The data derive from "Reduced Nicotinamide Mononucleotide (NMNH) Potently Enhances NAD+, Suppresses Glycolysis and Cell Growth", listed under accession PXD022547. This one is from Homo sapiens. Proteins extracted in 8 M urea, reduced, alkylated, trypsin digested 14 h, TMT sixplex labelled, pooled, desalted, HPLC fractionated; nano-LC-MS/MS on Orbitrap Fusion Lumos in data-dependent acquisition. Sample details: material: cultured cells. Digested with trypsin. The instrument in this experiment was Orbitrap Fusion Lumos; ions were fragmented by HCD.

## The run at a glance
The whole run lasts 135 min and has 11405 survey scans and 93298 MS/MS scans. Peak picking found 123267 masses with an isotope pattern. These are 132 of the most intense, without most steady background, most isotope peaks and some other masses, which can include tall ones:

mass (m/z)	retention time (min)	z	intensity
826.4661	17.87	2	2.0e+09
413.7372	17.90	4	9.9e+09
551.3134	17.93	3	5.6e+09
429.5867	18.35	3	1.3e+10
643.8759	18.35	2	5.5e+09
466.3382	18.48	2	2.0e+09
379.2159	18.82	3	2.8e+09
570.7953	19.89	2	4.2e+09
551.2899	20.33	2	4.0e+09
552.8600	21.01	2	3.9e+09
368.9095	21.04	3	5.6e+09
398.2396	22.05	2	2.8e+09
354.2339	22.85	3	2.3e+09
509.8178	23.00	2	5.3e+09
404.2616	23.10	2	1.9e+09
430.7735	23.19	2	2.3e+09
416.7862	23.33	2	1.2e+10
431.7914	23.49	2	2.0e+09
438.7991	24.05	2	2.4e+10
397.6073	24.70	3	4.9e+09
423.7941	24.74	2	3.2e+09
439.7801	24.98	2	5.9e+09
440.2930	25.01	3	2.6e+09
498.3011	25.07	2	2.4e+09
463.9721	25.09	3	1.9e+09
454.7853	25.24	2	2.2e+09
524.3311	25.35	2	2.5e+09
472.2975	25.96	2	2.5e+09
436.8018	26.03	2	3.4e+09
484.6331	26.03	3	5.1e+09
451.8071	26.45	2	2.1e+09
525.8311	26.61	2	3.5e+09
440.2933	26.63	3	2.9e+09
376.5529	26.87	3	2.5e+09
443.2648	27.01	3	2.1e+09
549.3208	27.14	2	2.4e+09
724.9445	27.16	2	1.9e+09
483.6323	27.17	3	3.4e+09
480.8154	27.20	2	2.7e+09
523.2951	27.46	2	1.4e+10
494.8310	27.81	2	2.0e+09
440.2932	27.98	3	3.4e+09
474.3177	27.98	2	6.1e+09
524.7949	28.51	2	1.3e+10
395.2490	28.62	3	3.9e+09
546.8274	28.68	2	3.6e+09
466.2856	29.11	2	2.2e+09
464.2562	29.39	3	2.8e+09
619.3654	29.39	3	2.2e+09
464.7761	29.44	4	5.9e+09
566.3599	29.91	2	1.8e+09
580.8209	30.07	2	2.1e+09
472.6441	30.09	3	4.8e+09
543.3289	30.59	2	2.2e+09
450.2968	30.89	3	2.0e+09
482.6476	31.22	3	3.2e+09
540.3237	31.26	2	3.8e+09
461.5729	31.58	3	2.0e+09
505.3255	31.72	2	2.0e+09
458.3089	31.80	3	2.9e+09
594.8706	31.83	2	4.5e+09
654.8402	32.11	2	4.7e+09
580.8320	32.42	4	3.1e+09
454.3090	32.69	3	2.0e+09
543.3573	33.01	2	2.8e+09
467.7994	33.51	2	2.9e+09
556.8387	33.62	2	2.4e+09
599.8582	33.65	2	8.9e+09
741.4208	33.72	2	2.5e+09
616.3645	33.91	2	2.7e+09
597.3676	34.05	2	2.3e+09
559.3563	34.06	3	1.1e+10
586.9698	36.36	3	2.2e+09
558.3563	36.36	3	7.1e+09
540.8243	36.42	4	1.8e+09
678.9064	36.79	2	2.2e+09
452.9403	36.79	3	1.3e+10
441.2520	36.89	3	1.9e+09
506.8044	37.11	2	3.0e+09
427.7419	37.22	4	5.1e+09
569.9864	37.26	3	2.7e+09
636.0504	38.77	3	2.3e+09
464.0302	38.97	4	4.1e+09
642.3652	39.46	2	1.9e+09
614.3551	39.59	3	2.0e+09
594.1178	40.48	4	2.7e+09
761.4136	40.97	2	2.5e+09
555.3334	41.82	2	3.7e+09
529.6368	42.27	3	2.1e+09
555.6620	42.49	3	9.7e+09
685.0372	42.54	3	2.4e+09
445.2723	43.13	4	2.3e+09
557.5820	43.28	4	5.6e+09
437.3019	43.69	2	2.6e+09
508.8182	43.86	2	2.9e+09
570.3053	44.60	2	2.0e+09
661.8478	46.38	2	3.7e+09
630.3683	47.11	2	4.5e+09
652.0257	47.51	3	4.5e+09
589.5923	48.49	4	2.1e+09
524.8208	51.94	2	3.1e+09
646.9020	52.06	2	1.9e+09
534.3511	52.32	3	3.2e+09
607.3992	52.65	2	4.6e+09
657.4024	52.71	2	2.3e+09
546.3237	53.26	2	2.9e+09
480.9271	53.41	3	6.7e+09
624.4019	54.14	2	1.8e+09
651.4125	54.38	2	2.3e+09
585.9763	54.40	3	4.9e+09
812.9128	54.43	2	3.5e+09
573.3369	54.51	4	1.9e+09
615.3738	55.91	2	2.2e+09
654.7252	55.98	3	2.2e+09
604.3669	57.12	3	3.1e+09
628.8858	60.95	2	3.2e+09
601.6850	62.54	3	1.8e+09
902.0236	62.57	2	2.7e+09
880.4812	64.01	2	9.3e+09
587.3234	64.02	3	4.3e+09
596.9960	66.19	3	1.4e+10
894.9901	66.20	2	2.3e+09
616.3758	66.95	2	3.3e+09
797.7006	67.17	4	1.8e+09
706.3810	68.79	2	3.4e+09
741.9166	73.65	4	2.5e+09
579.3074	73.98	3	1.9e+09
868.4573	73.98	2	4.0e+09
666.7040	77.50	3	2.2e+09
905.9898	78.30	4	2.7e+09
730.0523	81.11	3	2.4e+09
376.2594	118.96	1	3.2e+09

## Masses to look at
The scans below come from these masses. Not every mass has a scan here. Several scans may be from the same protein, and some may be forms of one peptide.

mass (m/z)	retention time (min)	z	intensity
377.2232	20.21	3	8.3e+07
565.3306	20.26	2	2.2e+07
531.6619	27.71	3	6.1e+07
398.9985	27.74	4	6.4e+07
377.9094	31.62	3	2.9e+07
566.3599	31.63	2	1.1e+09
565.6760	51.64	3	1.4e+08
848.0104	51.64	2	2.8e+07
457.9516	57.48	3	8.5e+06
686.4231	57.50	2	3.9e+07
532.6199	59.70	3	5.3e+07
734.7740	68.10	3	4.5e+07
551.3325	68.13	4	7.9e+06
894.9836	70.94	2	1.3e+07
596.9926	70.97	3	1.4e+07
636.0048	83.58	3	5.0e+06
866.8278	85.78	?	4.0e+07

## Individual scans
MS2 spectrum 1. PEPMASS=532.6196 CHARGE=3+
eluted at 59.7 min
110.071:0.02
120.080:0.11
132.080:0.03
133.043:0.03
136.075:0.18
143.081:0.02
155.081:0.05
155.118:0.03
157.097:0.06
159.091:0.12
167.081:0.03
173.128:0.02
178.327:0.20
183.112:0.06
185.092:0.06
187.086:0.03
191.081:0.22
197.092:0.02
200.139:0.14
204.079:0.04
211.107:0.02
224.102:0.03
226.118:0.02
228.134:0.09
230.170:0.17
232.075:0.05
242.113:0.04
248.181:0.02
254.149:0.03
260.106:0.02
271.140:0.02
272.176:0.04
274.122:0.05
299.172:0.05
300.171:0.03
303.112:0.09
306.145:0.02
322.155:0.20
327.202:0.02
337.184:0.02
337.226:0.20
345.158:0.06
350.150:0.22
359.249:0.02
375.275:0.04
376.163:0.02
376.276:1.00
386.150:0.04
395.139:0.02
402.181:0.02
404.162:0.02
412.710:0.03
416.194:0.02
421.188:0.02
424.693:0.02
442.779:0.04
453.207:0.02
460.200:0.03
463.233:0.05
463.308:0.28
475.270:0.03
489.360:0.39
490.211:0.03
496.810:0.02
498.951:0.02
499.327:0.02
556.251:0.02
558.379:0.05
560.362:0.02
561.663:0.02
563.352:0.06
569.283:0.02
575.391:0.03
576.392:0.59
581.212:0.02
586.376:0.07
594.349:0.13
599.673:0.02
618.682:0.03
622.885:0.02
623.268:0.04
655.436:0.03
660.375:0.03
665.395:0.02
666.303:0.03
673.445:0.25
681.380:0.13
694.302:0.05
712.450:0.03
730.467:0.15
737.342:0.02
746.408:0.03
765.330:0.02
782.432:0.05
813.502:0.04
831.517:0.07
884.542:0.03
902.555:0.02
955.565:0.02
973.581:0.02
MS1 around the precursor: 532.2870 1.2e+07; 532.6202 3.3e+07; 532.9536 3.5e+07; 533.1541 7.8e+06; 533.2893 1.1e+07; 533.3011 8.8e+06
Proposed peptide: YWLC[Carbamidomethyl]AATGPSIK[TMT6plex], probability 99%
Protein: Small ribosomal subunit protein RACK1 (RACK1, P63244)
Marked peaks: 376.276 is y1, 576.392 is y3, 489.360 is y2, 673.445 is y4, 350.150 is b2, 337.226 is y4^2+, 322.155 is a2, 136.075 is imm Y, 230.170 is tag ion, 730.467 is y5, 159.091 is imm W, 303.112 is C[Carbamidomethyl]AA internal, 831.517 is y6, 345.158 is LC[Carbamidomethyl]A internal, 185.092 is PS internal, 157.097 is PS-CO internal, 694.302 is b5, 232.075 is C[Carbamidomethyl]A internal, 274.122 is LC[Carbamidomethyl] internal, 558.379 is y3-H2O, 463.233 is b3, 155.081 is GP internal, 272.176 is WL-CO internal, 442.779 is y7-H2O^2+, 813.502 is y6-H2O, 623.268 is b4, 242.113 is GPS internal, 204.079 is C[Carbamidomethyl]A-CO internal, 655.436 is y4-H2O, 666.303 is a5, 460.200 is WLC[Carbamidomethyl] internal, 167.081 is PS-H2O internal, 300.171 is WL internal, 884.542 is y7-H2O, 712.450 is y5-H2O, 133.043 is imm C(cam), 224.102 is GPS-H2O internal, 973.581 is y8, 143.081 is AA internal, 416.194 is LC[Carbamidomethyl]AA internal, 404.162 is C[Carbamidomethyl]AAT internal, 359.249 is y1-NH3, 902.555 is y7

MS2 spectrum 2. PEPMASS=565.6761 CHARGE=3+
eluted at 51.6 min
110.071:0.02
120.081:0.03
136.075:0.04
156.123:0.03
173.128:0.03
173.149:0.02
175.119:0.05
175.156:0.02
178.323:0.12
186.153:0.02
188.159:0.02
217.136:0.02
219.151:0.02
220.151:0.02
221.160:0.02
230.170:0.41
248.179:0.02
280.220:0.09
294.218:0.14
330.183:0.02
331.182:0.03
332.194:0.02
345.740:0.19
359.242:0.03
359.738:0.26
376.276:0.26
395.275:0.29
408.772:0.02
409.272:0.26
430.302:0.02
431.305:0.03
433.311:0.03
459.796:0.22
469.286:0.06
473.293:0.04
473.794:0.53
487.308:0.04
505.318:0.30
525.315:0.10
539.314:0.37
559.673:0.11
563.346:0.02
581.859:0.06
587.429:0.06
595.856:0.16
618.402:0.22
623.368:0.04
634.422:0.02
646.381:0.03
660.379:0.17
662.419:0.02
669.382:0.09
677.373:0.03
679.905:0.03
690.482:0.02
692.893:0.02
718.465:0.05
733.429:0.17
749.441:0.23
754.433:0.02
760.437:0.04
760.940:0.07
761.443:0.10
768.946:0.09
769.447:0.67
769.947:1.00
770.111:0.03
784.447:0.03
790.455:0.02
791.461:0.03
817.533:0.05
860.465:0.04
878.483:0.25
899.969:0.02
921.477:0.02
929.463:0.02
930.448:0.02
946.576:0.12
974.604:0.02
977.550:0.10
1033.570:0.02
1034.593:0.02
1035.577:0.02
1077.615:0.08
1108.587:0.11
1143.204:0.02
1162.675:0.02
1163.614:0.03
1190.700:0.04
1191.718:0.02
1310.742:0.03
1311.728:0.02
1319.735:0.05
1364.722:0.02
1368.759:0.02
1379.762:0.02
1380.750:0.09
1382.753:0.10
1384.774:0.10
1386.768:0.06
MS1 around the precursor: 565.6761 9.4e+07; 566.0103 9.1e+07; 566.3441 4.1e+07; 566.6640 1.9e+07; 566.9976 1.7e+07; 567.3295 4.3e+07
Proposed peptide: [TMT6plex]-K[TMT6plex]MVEMLEK[TMT6plex], probability 99%
Protein: p21-activated protein kinase-interacting protein 1 (PAK1IP1, Q9NWT1)
Marked peaks: 473.794 is b4^2+, 230.170 is tag ion, 539.314 is b5^2+, 505.318 is y2, 359.738 is b2^2+, 376.276 is y1, 409.272 is b3^2+, 878.483 is y5, 749.441 is y4, 618.402 is y3, 660.379 is b7^2+, 595.856 is b6^2+, 294.218 is b1^2+, 946.576 is b4, 559.673 is p-H2O^3+, 1108.587 is y7, 977.550 is y6, 1077.615 is b5, 587.429 is b1, 817.533 is b3, 718.465 is b2, 1319.735 is b7, 860.465 is y5-H2O, 487.308 is y2-H2O, 1190.700 is b6, 690.482 is a2

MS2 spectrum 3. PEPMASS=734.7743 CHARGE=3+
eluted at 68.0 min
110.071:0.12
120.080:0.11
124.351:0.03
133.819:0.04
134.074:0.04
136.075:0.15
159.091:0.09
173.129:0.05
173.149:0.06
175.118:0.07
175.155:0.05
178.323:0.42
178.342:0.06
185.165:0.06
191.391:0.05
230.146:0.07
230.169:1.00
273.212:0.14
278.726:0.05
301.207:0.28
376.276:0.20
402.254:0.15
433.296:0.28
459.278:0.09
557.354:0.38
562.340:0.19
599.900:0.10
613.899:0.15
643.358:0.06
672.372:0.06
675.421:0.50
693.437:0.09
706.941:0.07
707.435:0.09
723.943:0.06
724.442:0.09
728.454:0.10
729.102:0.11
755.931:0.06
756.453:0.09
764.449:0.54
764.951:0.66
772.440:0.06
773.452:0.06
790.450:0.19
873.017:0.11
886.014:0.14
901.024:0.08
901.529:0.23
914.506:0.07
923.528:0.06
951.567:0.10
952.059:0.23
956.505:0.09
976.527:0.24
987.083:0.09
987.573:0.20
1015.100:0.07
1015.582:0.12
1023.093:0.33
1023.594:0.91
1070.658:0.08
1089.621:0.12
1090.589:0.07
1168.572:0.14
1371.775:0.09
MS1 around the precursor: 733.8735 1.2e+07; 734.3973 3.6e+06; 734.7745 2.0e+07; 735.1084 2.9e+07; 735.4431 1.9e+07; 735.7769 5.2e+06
Proposed peptide: [TMT6plex]-ATGPSIK[TMT6plex]IWDLEGK[TMT6plex], probability 99%
Protein: Small ribosomal subunit protein RACK1 (RACK1, P63244)
Marked peaks: 230.169 is tag ion, 764.951 is b10^2+ isotope, 764.449 is b10^2+, 675.421 is y4, 557.354 is b7^2+, 301.207 is b1, 433.296 is y2, 976.527 is y6, 376.276 is y1, 790.450 is y5, 562.340 is y3, 613.899 is b8^2+, 402.254 is b2, 273.212 is a1, 1089.621 is y7, 729.102 is p-NH3^3+, 951.567 is y13^2+, 728.454 is a6, 459.278 is b3, 724.442 is y8^2+ isotope, 756.453 is b6, 159.091 is imm W, 901.024 is y12^2+, 706.941 is b9^2+, 723.943 is y8^2+, 772.440 is y5-H2O, 643.358 is b5, 755.931 is b10-NH3^2+

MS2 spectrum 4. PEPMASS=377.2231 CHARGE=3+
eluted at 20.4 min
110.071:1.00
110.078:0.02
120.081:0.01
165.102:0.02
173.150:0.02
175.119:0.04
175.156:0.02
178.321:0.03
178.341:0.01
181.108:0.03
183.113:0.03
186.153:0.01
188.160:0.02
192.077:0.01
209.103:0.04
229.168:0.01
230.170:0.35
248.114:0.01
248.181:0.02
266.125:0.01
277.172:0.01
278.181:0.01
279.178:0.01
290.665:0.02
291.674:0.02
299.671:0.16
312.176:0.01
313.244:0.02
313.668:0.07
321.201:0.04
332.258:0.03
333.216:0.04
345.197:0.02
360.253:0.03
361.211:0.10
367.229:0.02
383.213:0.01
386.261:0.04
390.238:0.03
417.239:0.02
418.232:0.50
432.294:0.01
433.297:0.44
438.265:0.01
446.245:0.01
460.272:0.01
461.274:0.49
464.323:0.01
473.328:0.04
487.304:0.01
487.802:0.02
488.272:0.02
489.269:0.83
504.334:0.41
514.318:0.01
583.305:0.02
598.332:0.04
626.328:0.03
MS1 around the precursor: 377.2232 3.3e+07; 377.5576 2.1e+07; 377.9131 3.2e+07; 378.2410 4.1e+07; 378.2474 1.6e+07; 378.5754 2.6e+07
Proposed peptide: [TMT6plex]-MGAHAGK[TMT6plex], probability 99%
Protein: Pre-mRNA-splicing factor RBM22 (RBM22, Q9NW64)
Marked peaks: 110.071 is imm H, 489.269 is b3, 418.232 is b2, 461.274 is a3, 433.297 is y2, 504.334 is y3, 230.170 is tag ion, 361.211 is b1, 313.668 is b4^2+, 209.103 is AH internal, 333.216 is a1, 598.332 is a4, 321.201 is y4^2+, 390.238 is a2, 626.328 is b4, 181.108 is AH-CO internal, 266.125 is GAH internal, 487.304 is y3-NH3

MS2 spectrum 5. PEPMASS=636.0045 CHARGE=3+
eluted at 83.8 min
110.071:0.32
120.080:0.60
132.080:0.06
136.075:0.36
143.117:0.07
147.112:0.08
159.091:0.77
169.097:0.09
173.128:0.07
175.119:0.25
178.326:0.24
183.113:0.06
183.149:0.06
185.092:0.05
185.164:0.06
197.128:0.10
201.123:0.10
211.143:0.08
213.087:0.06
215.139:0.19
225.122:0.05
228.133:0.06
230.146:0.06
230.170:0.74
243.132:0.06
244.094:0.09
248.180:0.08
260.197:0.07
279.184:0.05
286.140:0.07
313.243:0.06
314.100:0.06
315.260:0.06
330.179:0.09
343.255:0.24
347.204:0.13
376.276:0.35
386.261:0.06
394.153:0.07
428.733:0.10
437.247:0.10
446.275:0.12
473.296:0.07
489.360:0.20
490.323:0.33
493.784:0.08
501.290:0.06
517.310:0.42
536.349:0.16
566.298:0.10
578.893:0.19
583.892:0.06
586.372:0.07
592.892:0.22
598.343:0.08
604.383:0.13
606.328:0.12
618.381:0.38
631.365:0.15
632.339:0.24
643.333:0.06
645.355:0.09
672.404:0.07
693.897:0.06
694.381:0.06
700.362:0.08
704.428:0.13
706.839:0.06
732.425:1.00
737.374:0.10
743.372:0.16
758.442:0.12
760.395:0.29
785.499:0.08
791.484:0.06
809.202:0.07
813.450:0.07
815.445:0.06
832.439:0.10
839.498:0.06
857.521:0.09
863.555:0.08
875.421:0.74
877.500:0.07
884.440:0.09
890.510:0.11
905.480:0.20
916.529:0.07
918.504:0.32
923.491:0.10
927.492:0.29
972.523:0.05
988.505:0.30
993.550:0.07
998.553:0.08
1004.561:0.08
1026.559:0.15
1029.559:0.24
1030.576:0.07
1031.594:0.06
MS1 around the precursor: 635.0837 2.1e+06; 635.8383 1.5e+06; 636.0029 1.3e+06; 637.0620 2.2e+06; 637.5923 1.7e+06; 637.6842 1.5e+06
Proposed peptide: [TMT6plex]-LFQNWLDQDAVTAR, probability 99%
Protein: Leucine-rich repeat-containing protein 41 (LRRC41, Q15345)
Marked peaks: 732.425 is b4, 159.091 is imm W, 875.421 is y8, 230.170 is tag ion, 120.080 is imm F, 517.310 is y5, 618.381 is b3, 490.323 is b2, 918.504 is b5, 988.505 is y9, 760.395 is y7, 175.119 is y1, 343.255 is b1, 632.339 is y6, 743.372 is y7-NH3, 347.204 is y3, 704.428 is a4, 446.275 is y4, 890.510 is a5, 201.123 is VT internal, 244.094 is DQ internal, 330.179 is y3-NH3, 286.140 is DAV internal, 173.128 is VT-CO internal, 183.113 is VT-H2O internal, 315.260 is a1, 1031.594 is b6

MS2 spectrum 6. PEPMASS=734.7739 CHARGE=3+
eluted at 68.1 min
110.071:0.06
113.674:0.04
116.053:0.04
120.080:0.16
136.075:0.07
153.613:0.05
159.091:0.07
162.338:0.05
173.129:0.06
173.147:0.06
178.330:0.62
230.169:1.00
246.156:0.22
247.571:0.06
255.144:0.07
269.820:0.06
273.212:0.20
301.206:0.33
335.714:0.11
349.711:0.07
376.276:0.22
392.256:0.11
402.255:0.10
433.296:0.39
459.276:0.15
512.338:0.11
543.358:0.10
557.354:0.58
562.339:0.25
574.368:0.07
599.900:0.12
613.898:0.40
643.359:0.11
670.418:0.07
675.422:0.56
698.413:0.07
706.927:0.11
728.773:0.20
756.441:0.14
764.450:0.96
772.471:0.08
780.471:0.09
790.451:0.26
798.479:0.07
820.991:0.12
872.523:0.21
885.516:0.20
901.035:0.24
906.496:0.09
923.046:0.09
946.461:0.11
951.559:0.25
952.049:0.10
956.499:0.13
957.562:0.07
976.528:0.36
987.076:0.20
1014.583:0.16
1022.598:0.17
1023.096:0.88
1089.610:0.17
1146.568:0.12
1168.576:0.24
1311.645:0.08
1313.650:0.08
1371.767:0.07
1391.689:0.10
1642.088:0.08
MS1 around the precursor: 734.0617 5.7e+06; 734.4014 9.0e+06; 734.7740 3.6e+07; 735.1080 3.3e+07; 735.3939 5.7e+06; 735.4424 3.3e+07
Same precursor as scan 3 and at about the same time. Shared peaks include that scan's y2, y3, y4, y5, y6, y7, y12^2+ and y13^2+.
Proposed peptide: [TMT6plex]-ATGPSIK[TMT6plex]IWDLEGK[TMT6plex], probability 99%
Protein: Small ribosomal subunit protein RACK1 (RACK1, P63244)
Marked peaks: 230.169 is tag ion, 764.450 is b10^2+, 557.354 is b7^2+, 675.422 is y4, 613.898 is b8^2+, 433.296 is y2, 976.528 is y6, 301.206 is b1, 790.451 is y5, 562.339 is y3, 951.559 is y13^2+, 901.035 is y12^2+, 376.276 is y1, 872.523 is y11^2+, 885.516 is b12^2+, 273.212 is a1, 728.773 is p-H2O^3+, 1089.610 is y7, 459.276 is b3, 756.441 is b6, 820.991 is b11^2+, 643.359 is b5, 402.255 is b2, 159.091 is imm W

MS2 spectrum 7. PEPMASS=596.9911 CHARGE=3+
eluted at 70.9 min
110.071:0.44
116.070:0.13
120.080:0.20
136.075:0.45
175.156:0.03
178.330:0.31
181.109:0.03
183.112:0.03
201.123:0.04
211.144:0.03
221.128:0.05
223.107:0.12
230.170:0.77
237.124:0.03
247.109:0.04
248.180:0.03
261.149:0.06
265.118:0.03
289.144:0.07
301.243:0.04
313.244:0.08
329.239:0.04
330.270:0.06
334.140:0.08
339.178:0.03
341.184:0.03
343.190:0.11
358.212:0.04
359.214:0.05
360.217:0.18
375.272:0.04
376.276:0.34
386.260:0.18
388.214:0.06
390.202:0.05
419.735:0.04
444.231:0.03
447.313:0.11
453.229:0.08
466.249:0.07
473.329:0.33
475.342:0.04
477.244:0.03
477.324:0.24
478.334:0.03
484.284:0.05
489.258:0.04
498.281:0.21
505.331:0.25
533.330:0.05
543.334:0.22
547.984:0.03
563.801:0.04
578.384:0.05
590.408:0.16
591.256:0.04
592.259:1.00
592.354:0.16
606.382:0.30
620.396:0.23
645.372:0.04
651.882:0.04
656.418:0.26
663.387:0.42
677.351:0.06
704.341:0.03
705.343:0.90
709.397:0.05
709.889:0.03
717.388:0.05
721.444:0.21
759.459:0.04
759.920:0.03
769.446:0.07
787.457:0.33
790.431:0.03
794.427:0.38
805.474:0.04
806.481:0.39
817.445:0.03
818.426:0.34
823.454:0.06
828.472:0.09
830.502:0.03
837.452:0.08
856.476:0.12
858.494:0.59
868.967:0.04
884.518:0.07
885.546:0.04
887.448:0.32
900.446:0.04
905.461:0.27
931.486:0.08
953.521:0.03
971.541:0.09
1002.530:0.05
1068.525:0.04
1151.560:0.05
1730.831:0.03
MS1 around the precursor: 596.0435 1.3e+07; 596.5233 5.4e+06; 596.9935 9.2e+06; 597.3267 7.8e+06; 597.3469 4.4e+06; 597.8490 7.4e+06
Proposed peptide: [TMT6plex]-C[Carbamidomethyl]SDIISYTFK[TMT6plex]P, probability 99%
Protein: Gem-associated protein 7 (GEMIN7, Q9H840)
Marked peaks: 592.259 is b3, 705.343 is b4, 230.170 is tag ion, 136.075 is imm Y, 818.426 is b5, 473.329 is y2, 887.448 is b6-H2O, 606.382 is TFK[TMT6plex] internal, 905.461 is b6, 620.396 is y3, 721.444 is y4, 120.080 is imm F, 116.070 is y1, 971.541 is y6, 837.452 is b10^2+, 769.446 is YTFK[TMT6plex] internal, 677.351 is a4, 390.202 is b1, 1151.560 is b8-H2O, 1068.525 is b7, 953.521 is y6-H2O, 790.431 is a5
Probable co-eluting peptide: [TMT6plex]-VVDLMAHMASK[TMT6plex]E/3 at m/z 597.00, with 543.334 is b3, 592.354 is y3, 656.418 is b4, 663.387 is y4, 787.457 is b5, 794.427 is y5, 858.494 is b6, 931.486 is y6, 1002.530 is y7

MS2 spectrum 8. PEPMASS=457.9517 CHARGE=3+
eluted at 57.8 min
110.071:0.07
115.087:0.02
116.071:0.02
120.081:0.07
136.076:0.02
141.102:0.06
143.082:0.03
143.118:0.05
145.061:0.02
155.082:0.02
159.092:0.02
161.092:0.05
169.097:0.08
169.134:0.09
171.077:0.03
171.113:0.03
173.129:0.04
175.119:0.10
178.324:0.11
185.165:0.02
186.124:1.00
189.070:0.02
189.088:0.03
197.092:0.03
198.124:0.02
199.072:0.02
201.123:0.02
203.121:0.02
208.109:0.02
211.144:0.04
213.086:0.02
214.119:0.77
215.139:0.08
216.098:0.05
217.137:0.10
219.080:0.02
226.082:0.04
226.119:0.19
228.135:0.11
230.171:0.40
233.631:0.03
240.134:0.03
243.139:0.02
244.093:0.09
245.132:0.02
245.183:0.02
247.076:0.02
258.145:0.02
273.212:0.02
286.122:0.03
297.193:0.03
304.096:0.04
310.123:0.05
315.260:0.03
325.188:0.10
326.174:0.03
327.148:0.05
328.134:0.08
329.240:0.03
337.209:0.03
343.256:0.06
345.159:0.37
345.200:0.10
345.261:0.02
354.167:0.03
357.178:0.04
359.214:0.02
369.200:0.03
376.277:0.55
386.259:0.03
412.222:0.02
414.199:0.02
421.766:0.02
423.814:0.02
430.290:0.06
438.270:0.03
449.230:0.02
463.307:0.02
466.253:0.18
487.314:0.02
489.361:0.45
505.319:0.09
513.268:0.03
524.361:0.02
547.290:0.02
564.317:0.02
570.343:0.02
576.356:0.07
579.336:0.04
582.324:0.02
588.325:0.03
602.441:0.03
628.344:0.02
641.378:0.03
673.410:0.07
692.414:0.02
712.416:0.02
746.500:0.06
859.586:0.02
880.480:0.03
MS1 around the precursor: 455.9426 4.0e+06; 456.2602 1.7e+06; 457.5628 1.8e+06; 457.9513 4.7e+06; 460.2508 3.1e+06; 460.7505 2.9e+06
Proposed peptide: TSPQVLGSILK[TMT6plex], probability 99%
Protein: FMR1-interacting protein NUFIP2 (NUFIP2, Q7Z417)
Marked peaks: 376.277 is y1, 489.361 is y2, 230.171 is tag ion, 746.500 is y5, 161.092 is a2, 513.268 is b5, 171.077 is b2-H2O, 189.088 is b2, 602.441 is y3, 859.586 is y6, 414.199 is b4, 245.183 is y2^2+, 258.145 is a3

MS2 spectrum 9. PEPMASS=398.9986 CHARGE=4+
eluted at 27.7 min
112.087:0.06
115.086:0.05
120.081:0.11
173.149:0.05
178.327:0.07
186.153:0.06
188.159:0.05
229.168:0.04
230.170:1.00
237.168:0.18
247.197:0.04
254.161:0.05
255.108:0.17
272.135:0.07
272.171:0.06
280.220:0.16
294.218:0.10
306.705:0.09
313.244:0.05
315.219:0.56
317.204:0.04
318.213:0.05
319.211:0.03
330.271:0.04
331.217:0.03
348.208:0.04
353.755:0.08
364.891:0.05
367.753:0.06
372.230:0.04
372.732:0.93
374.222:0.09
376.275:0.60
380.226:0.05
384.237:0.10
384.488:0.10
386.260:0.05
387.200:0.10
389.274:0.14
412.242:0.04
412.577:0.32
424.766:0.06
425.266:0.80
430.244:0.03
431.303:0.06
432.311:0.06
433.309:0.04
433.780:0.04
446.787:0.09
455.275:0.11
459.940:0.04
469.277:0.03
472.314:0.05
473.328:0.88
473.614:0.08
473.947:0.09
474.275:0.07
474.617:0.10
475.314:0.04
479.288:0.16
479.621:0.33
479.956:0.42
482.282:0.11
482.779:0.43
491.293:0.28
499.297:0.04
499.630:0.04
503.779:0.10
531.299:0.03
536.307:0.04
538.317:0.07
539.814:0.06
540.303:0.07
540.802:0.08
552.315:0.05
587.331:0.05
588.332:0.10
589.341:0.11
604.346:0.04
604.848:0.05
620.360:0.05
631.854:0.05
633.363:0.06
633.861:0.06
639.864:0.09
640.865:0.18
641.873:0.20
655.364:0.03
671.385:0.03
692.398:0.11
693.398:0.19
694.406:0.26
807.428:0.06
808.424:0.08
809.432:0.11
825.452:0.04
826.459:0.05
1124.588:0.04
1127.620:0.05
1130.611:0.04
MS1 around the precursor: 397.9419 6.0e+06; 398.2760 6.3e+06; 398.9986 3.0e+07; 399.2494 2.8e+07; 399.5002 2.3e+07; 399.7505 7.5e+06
Proposed peptide: [TMT6plex]-K[TMT6plex]FDDRPK[TMT6plex], probability 99%
Protein: FMR1-interacting protein NUFIP2 (NUFIP2, Q7Z417)
Marked peaks: 230.170 is tag ion, 372.732 is y4^2+, 473.328 is y2, 425.266 is b3^2+, 376.275 is y1, 315.219 is y3^2+, 482.779 is b4^2+, 237.168 is y2^2+, 120.081 is imm F, 294.218 is b1^2+, 503.779 is y6^2+, 374.222 is b5^3+, 306.705 is y3-NH3^2+, 367.753 is b2^2+, 112.087 is imm R-NH3, 552.315 is b5-NH3^2+, 430.244 is y5^2+

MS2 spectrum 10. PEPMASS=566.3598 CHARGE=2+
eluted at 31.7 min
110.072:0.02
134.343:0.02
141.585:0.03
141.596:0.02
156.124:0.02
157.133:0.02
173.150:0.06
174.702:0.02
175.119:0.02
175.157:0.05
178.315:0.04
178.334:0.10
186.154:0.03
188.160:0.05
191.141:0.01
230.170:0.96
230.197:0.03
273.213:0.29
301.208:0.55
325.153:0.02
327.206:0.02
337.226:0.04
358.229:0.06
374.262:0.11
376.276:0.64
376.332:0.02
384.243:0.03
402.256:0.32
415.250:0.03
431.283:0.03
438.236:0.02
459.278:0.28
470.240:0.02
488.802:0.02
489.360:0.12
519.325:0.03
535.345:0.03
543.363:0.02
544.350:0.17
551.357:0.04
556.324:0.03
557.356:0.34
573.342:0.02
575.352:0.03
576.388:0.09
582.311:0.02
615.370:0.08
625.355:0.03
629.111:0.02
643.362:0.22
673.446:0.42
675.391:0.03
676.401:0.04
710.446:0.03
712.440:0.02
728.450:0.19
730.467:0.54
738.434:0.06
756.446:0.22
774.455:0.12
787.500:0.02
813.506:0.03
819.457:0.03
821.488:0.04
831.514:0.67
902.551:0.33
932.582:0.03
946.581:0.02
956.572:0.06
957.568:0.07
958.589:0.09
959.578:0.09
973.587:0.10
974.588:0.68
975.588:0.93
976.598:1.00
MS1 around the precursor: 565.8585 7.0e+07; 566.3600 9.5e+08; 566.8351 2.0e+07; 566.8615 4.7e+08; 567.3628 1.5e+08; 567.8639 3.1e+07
Against scan 1, this peptide measures about 464.13 Da lighter. Shared peaks include that scan's y1, y2, y3, y4, y4^2+, y5 and y6.
Proposed peptide: [TMT6plex]-ATGPSIK[TMT6plex], probability 99%
Protein: Small ribosomal subunit protein RACK1 (RACK1, P63244)
Marked peaks: 230.170 is tag ion, 831.514 is y6, 376.276 is y1, 301.208 is b1, 730.467 is y5, 673.446 is y4, 557.356 is p-H2O^2+, 402.256 is b2, 273.213 is a1, 459.278 is b3, 756.446 is b6, 643.362 is b5, 728.450 is a6, 489.360 is y2, 374.262 is a2, 576.388 is y3, 615.370 is a5, 738.434 is b6-H2O, 337.226 is y4^2+, 625.355 is b5-H2O, 431.283 is a3, 556.324 is b4, 813.506 is y6-H2O, 384.243 is b2-H2O

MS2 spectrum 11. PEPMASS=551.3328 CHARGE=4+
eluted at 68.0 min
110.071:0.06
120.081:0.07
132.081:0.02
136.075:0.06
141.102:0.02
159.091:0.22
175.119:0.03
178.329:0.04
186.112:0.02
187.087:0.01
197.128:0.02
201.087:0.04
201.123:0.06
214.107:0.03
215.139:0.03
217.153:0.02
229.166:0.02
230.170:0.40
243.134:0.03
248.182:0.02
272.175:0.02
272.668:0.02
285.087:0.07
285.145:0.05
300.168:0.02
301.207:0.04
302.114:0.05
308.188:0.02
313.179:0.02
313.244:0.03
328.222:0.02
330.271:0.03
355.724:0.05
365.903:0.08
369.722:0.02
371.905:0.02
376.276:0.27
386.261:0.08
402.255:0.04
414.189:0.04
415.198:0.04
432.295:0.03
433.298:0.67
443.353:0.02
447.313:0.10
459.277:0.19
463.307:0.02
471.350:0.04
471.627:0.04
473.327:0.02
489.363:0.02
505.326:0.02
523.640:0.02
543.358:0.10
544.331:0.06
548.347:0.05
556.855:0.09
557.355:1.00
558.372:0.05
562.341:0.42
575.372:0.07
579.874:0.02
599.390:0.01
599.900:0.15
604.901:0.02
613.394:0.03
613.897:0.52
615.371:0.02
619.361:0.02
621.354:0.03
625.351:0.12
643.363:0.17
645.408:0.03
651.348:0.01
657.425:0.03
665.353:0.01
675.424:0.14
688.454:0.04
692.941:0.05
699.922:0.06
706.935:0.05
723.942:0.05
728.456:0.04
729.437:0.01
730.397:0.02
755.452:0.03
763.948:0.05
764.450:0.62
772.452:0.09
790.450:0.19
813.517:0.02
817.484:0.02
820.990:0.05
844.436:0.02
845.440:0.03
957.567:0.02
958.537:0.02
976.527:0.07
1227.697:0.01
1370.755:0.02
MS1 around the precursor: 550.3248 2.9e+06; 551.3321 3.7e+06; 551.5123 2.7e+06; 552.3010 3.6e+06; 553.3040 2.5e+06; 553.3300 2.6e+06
The same neutral mass as scan 3, at another charge and at about the same time. Recurring here: that scan's b10^2+, y1, y2, y3, y4, y5, y6 and y8^2+.
Proposed peptide: [TMT6plex]-ATGPSIK[TMT6plex]IWDLEGK[TMT6plex], probability 99%
Protein: Small ribosomal subunit protein RACK1 (RACK1, P63244)
Marked peaks: 557.355 is b7^2+, 433.298 is y2, 764.450 is b10^2+, 613.897 is b8^2+, 562.341 is y3, 230.170 is tag ion, 376.276 is y1, 159.091 is imm W, 790.450 is y5, 459.277 is b3, 643.363 is b5, 675.424 is y4, 625.351 is b5-H2O, 772.452 is K[TMT6plex]IWD internal, 976.527 is y6, 544.331 is y3-H2O, 201.123 is SI internal, 820.990 is b11^2+, 723.942 is y8^2+, 706.935 is b9^2+, 302.114 is WD internal, 548.347 is b7-H2O^2+, 301.207 is b1, 402.255 is b2, 415.198 is IWD internal, 471.350 is IK[TMT6plex] internal, 657.425 is K[TMT6plex]IW internal, 215.139 is LE-CO internal, 243.134 is LE internal, 755.452 is b10-H2O^2+, 615.371 is a5, 272.175 is IW-CO internal, 272.668 is y3-H2O^2+, 300.168 is IW internal, 217.153 is y2^2+, 443.353 is IK[TMT6plex]-CO internal

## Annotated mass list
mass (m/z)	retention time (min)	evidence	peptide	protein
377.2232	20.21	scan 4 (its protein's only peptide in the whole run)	[TMT6plex]-MGAHAGK[TMT6plex]	RBM22 (rests on one peptide)
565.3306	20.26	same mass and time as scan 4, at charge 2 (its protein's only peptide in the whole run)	[TMT6plex]-MGAHAGK[TMT6plex]	RBM22 (rests on one peptide)
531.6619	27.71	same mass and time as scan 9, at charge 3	[TMT6plex]-K[TMT6plex]FDDRPK[TMT6plex]	NUFIP2
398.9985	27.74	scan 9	[TMT6plex]-K[TMT6plex]FDDRPK[TMT6plex]	NUFIP2
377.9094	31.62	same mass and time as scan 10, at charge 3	[TMT6plex]-ATGPSIK[TMT6plex]	RACK1
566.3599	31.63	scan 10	[TMT6plex]-ATGPSIK[TMT6plex]	RACK1
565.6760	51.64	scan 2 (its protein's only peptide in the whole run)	[TMT6plex]-K[TMT6plex]MVEMLEK[TMT6plex]	PAK1IP1 (rests on one peptide)
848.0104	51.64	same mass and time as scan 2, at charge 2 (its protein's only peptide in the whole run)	[TMT6plex]-K[TMT6plex]MVEMLEK[TMT6plex]	PAK1IP1 (rests on one peptide)
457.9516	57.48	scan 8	TSPQVLGSILK[TMT6plex]	NUFIP2
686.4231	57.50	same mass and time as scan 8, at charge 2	TSPQVLGSILK[TMT6plex]	NUFIP2
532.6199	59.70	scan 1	YWLC[Carbamidomethyl]AATGPSIK[TMT6plex]	RACK1
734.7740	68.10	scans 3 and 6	[TMT6plex]-ATGPSIK[TMT6plex]IWDLEGK[TMT6plex]	RACK1
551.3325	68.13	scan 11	[TMT6plex]-ATGPSIK[TMT6plex]IWDLEGK[TMT6plex]	RACK1
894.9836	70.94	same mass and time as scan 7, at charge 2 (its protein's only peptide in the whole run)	[TMT6plex]-C[Carbamidomethyl]SDIISYTFK[TMT6plex]P	GEMIN7 (rests on one peptide)
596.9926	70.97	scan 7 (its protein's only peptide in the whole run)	[TMT6plex]-C[Carbamidomethyl]SDIISYTFK[TMT6plex]P	GEMIN7 (rests on one peptide)
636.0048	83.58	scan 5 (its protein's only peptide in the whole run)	[TMT6plex]-LFQNWLDQDAVTAR	LRRC41 (rests on one peptide)
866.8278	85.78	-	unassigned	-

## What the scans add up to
- Scans 1, 3, 6, 10 and 11: 3 peptides of Small ribosomal subunit protein RACK1 (RACK1, P63244). These scans cover residues 246-264 of its 317 residues.
- Scans 8 and 9: 2 peptides of FMR1-interacting protein NUFIP2 (NUFIP2, Q7Z417). These scans cover residues 314-320 and 571-581 of its 695 residues.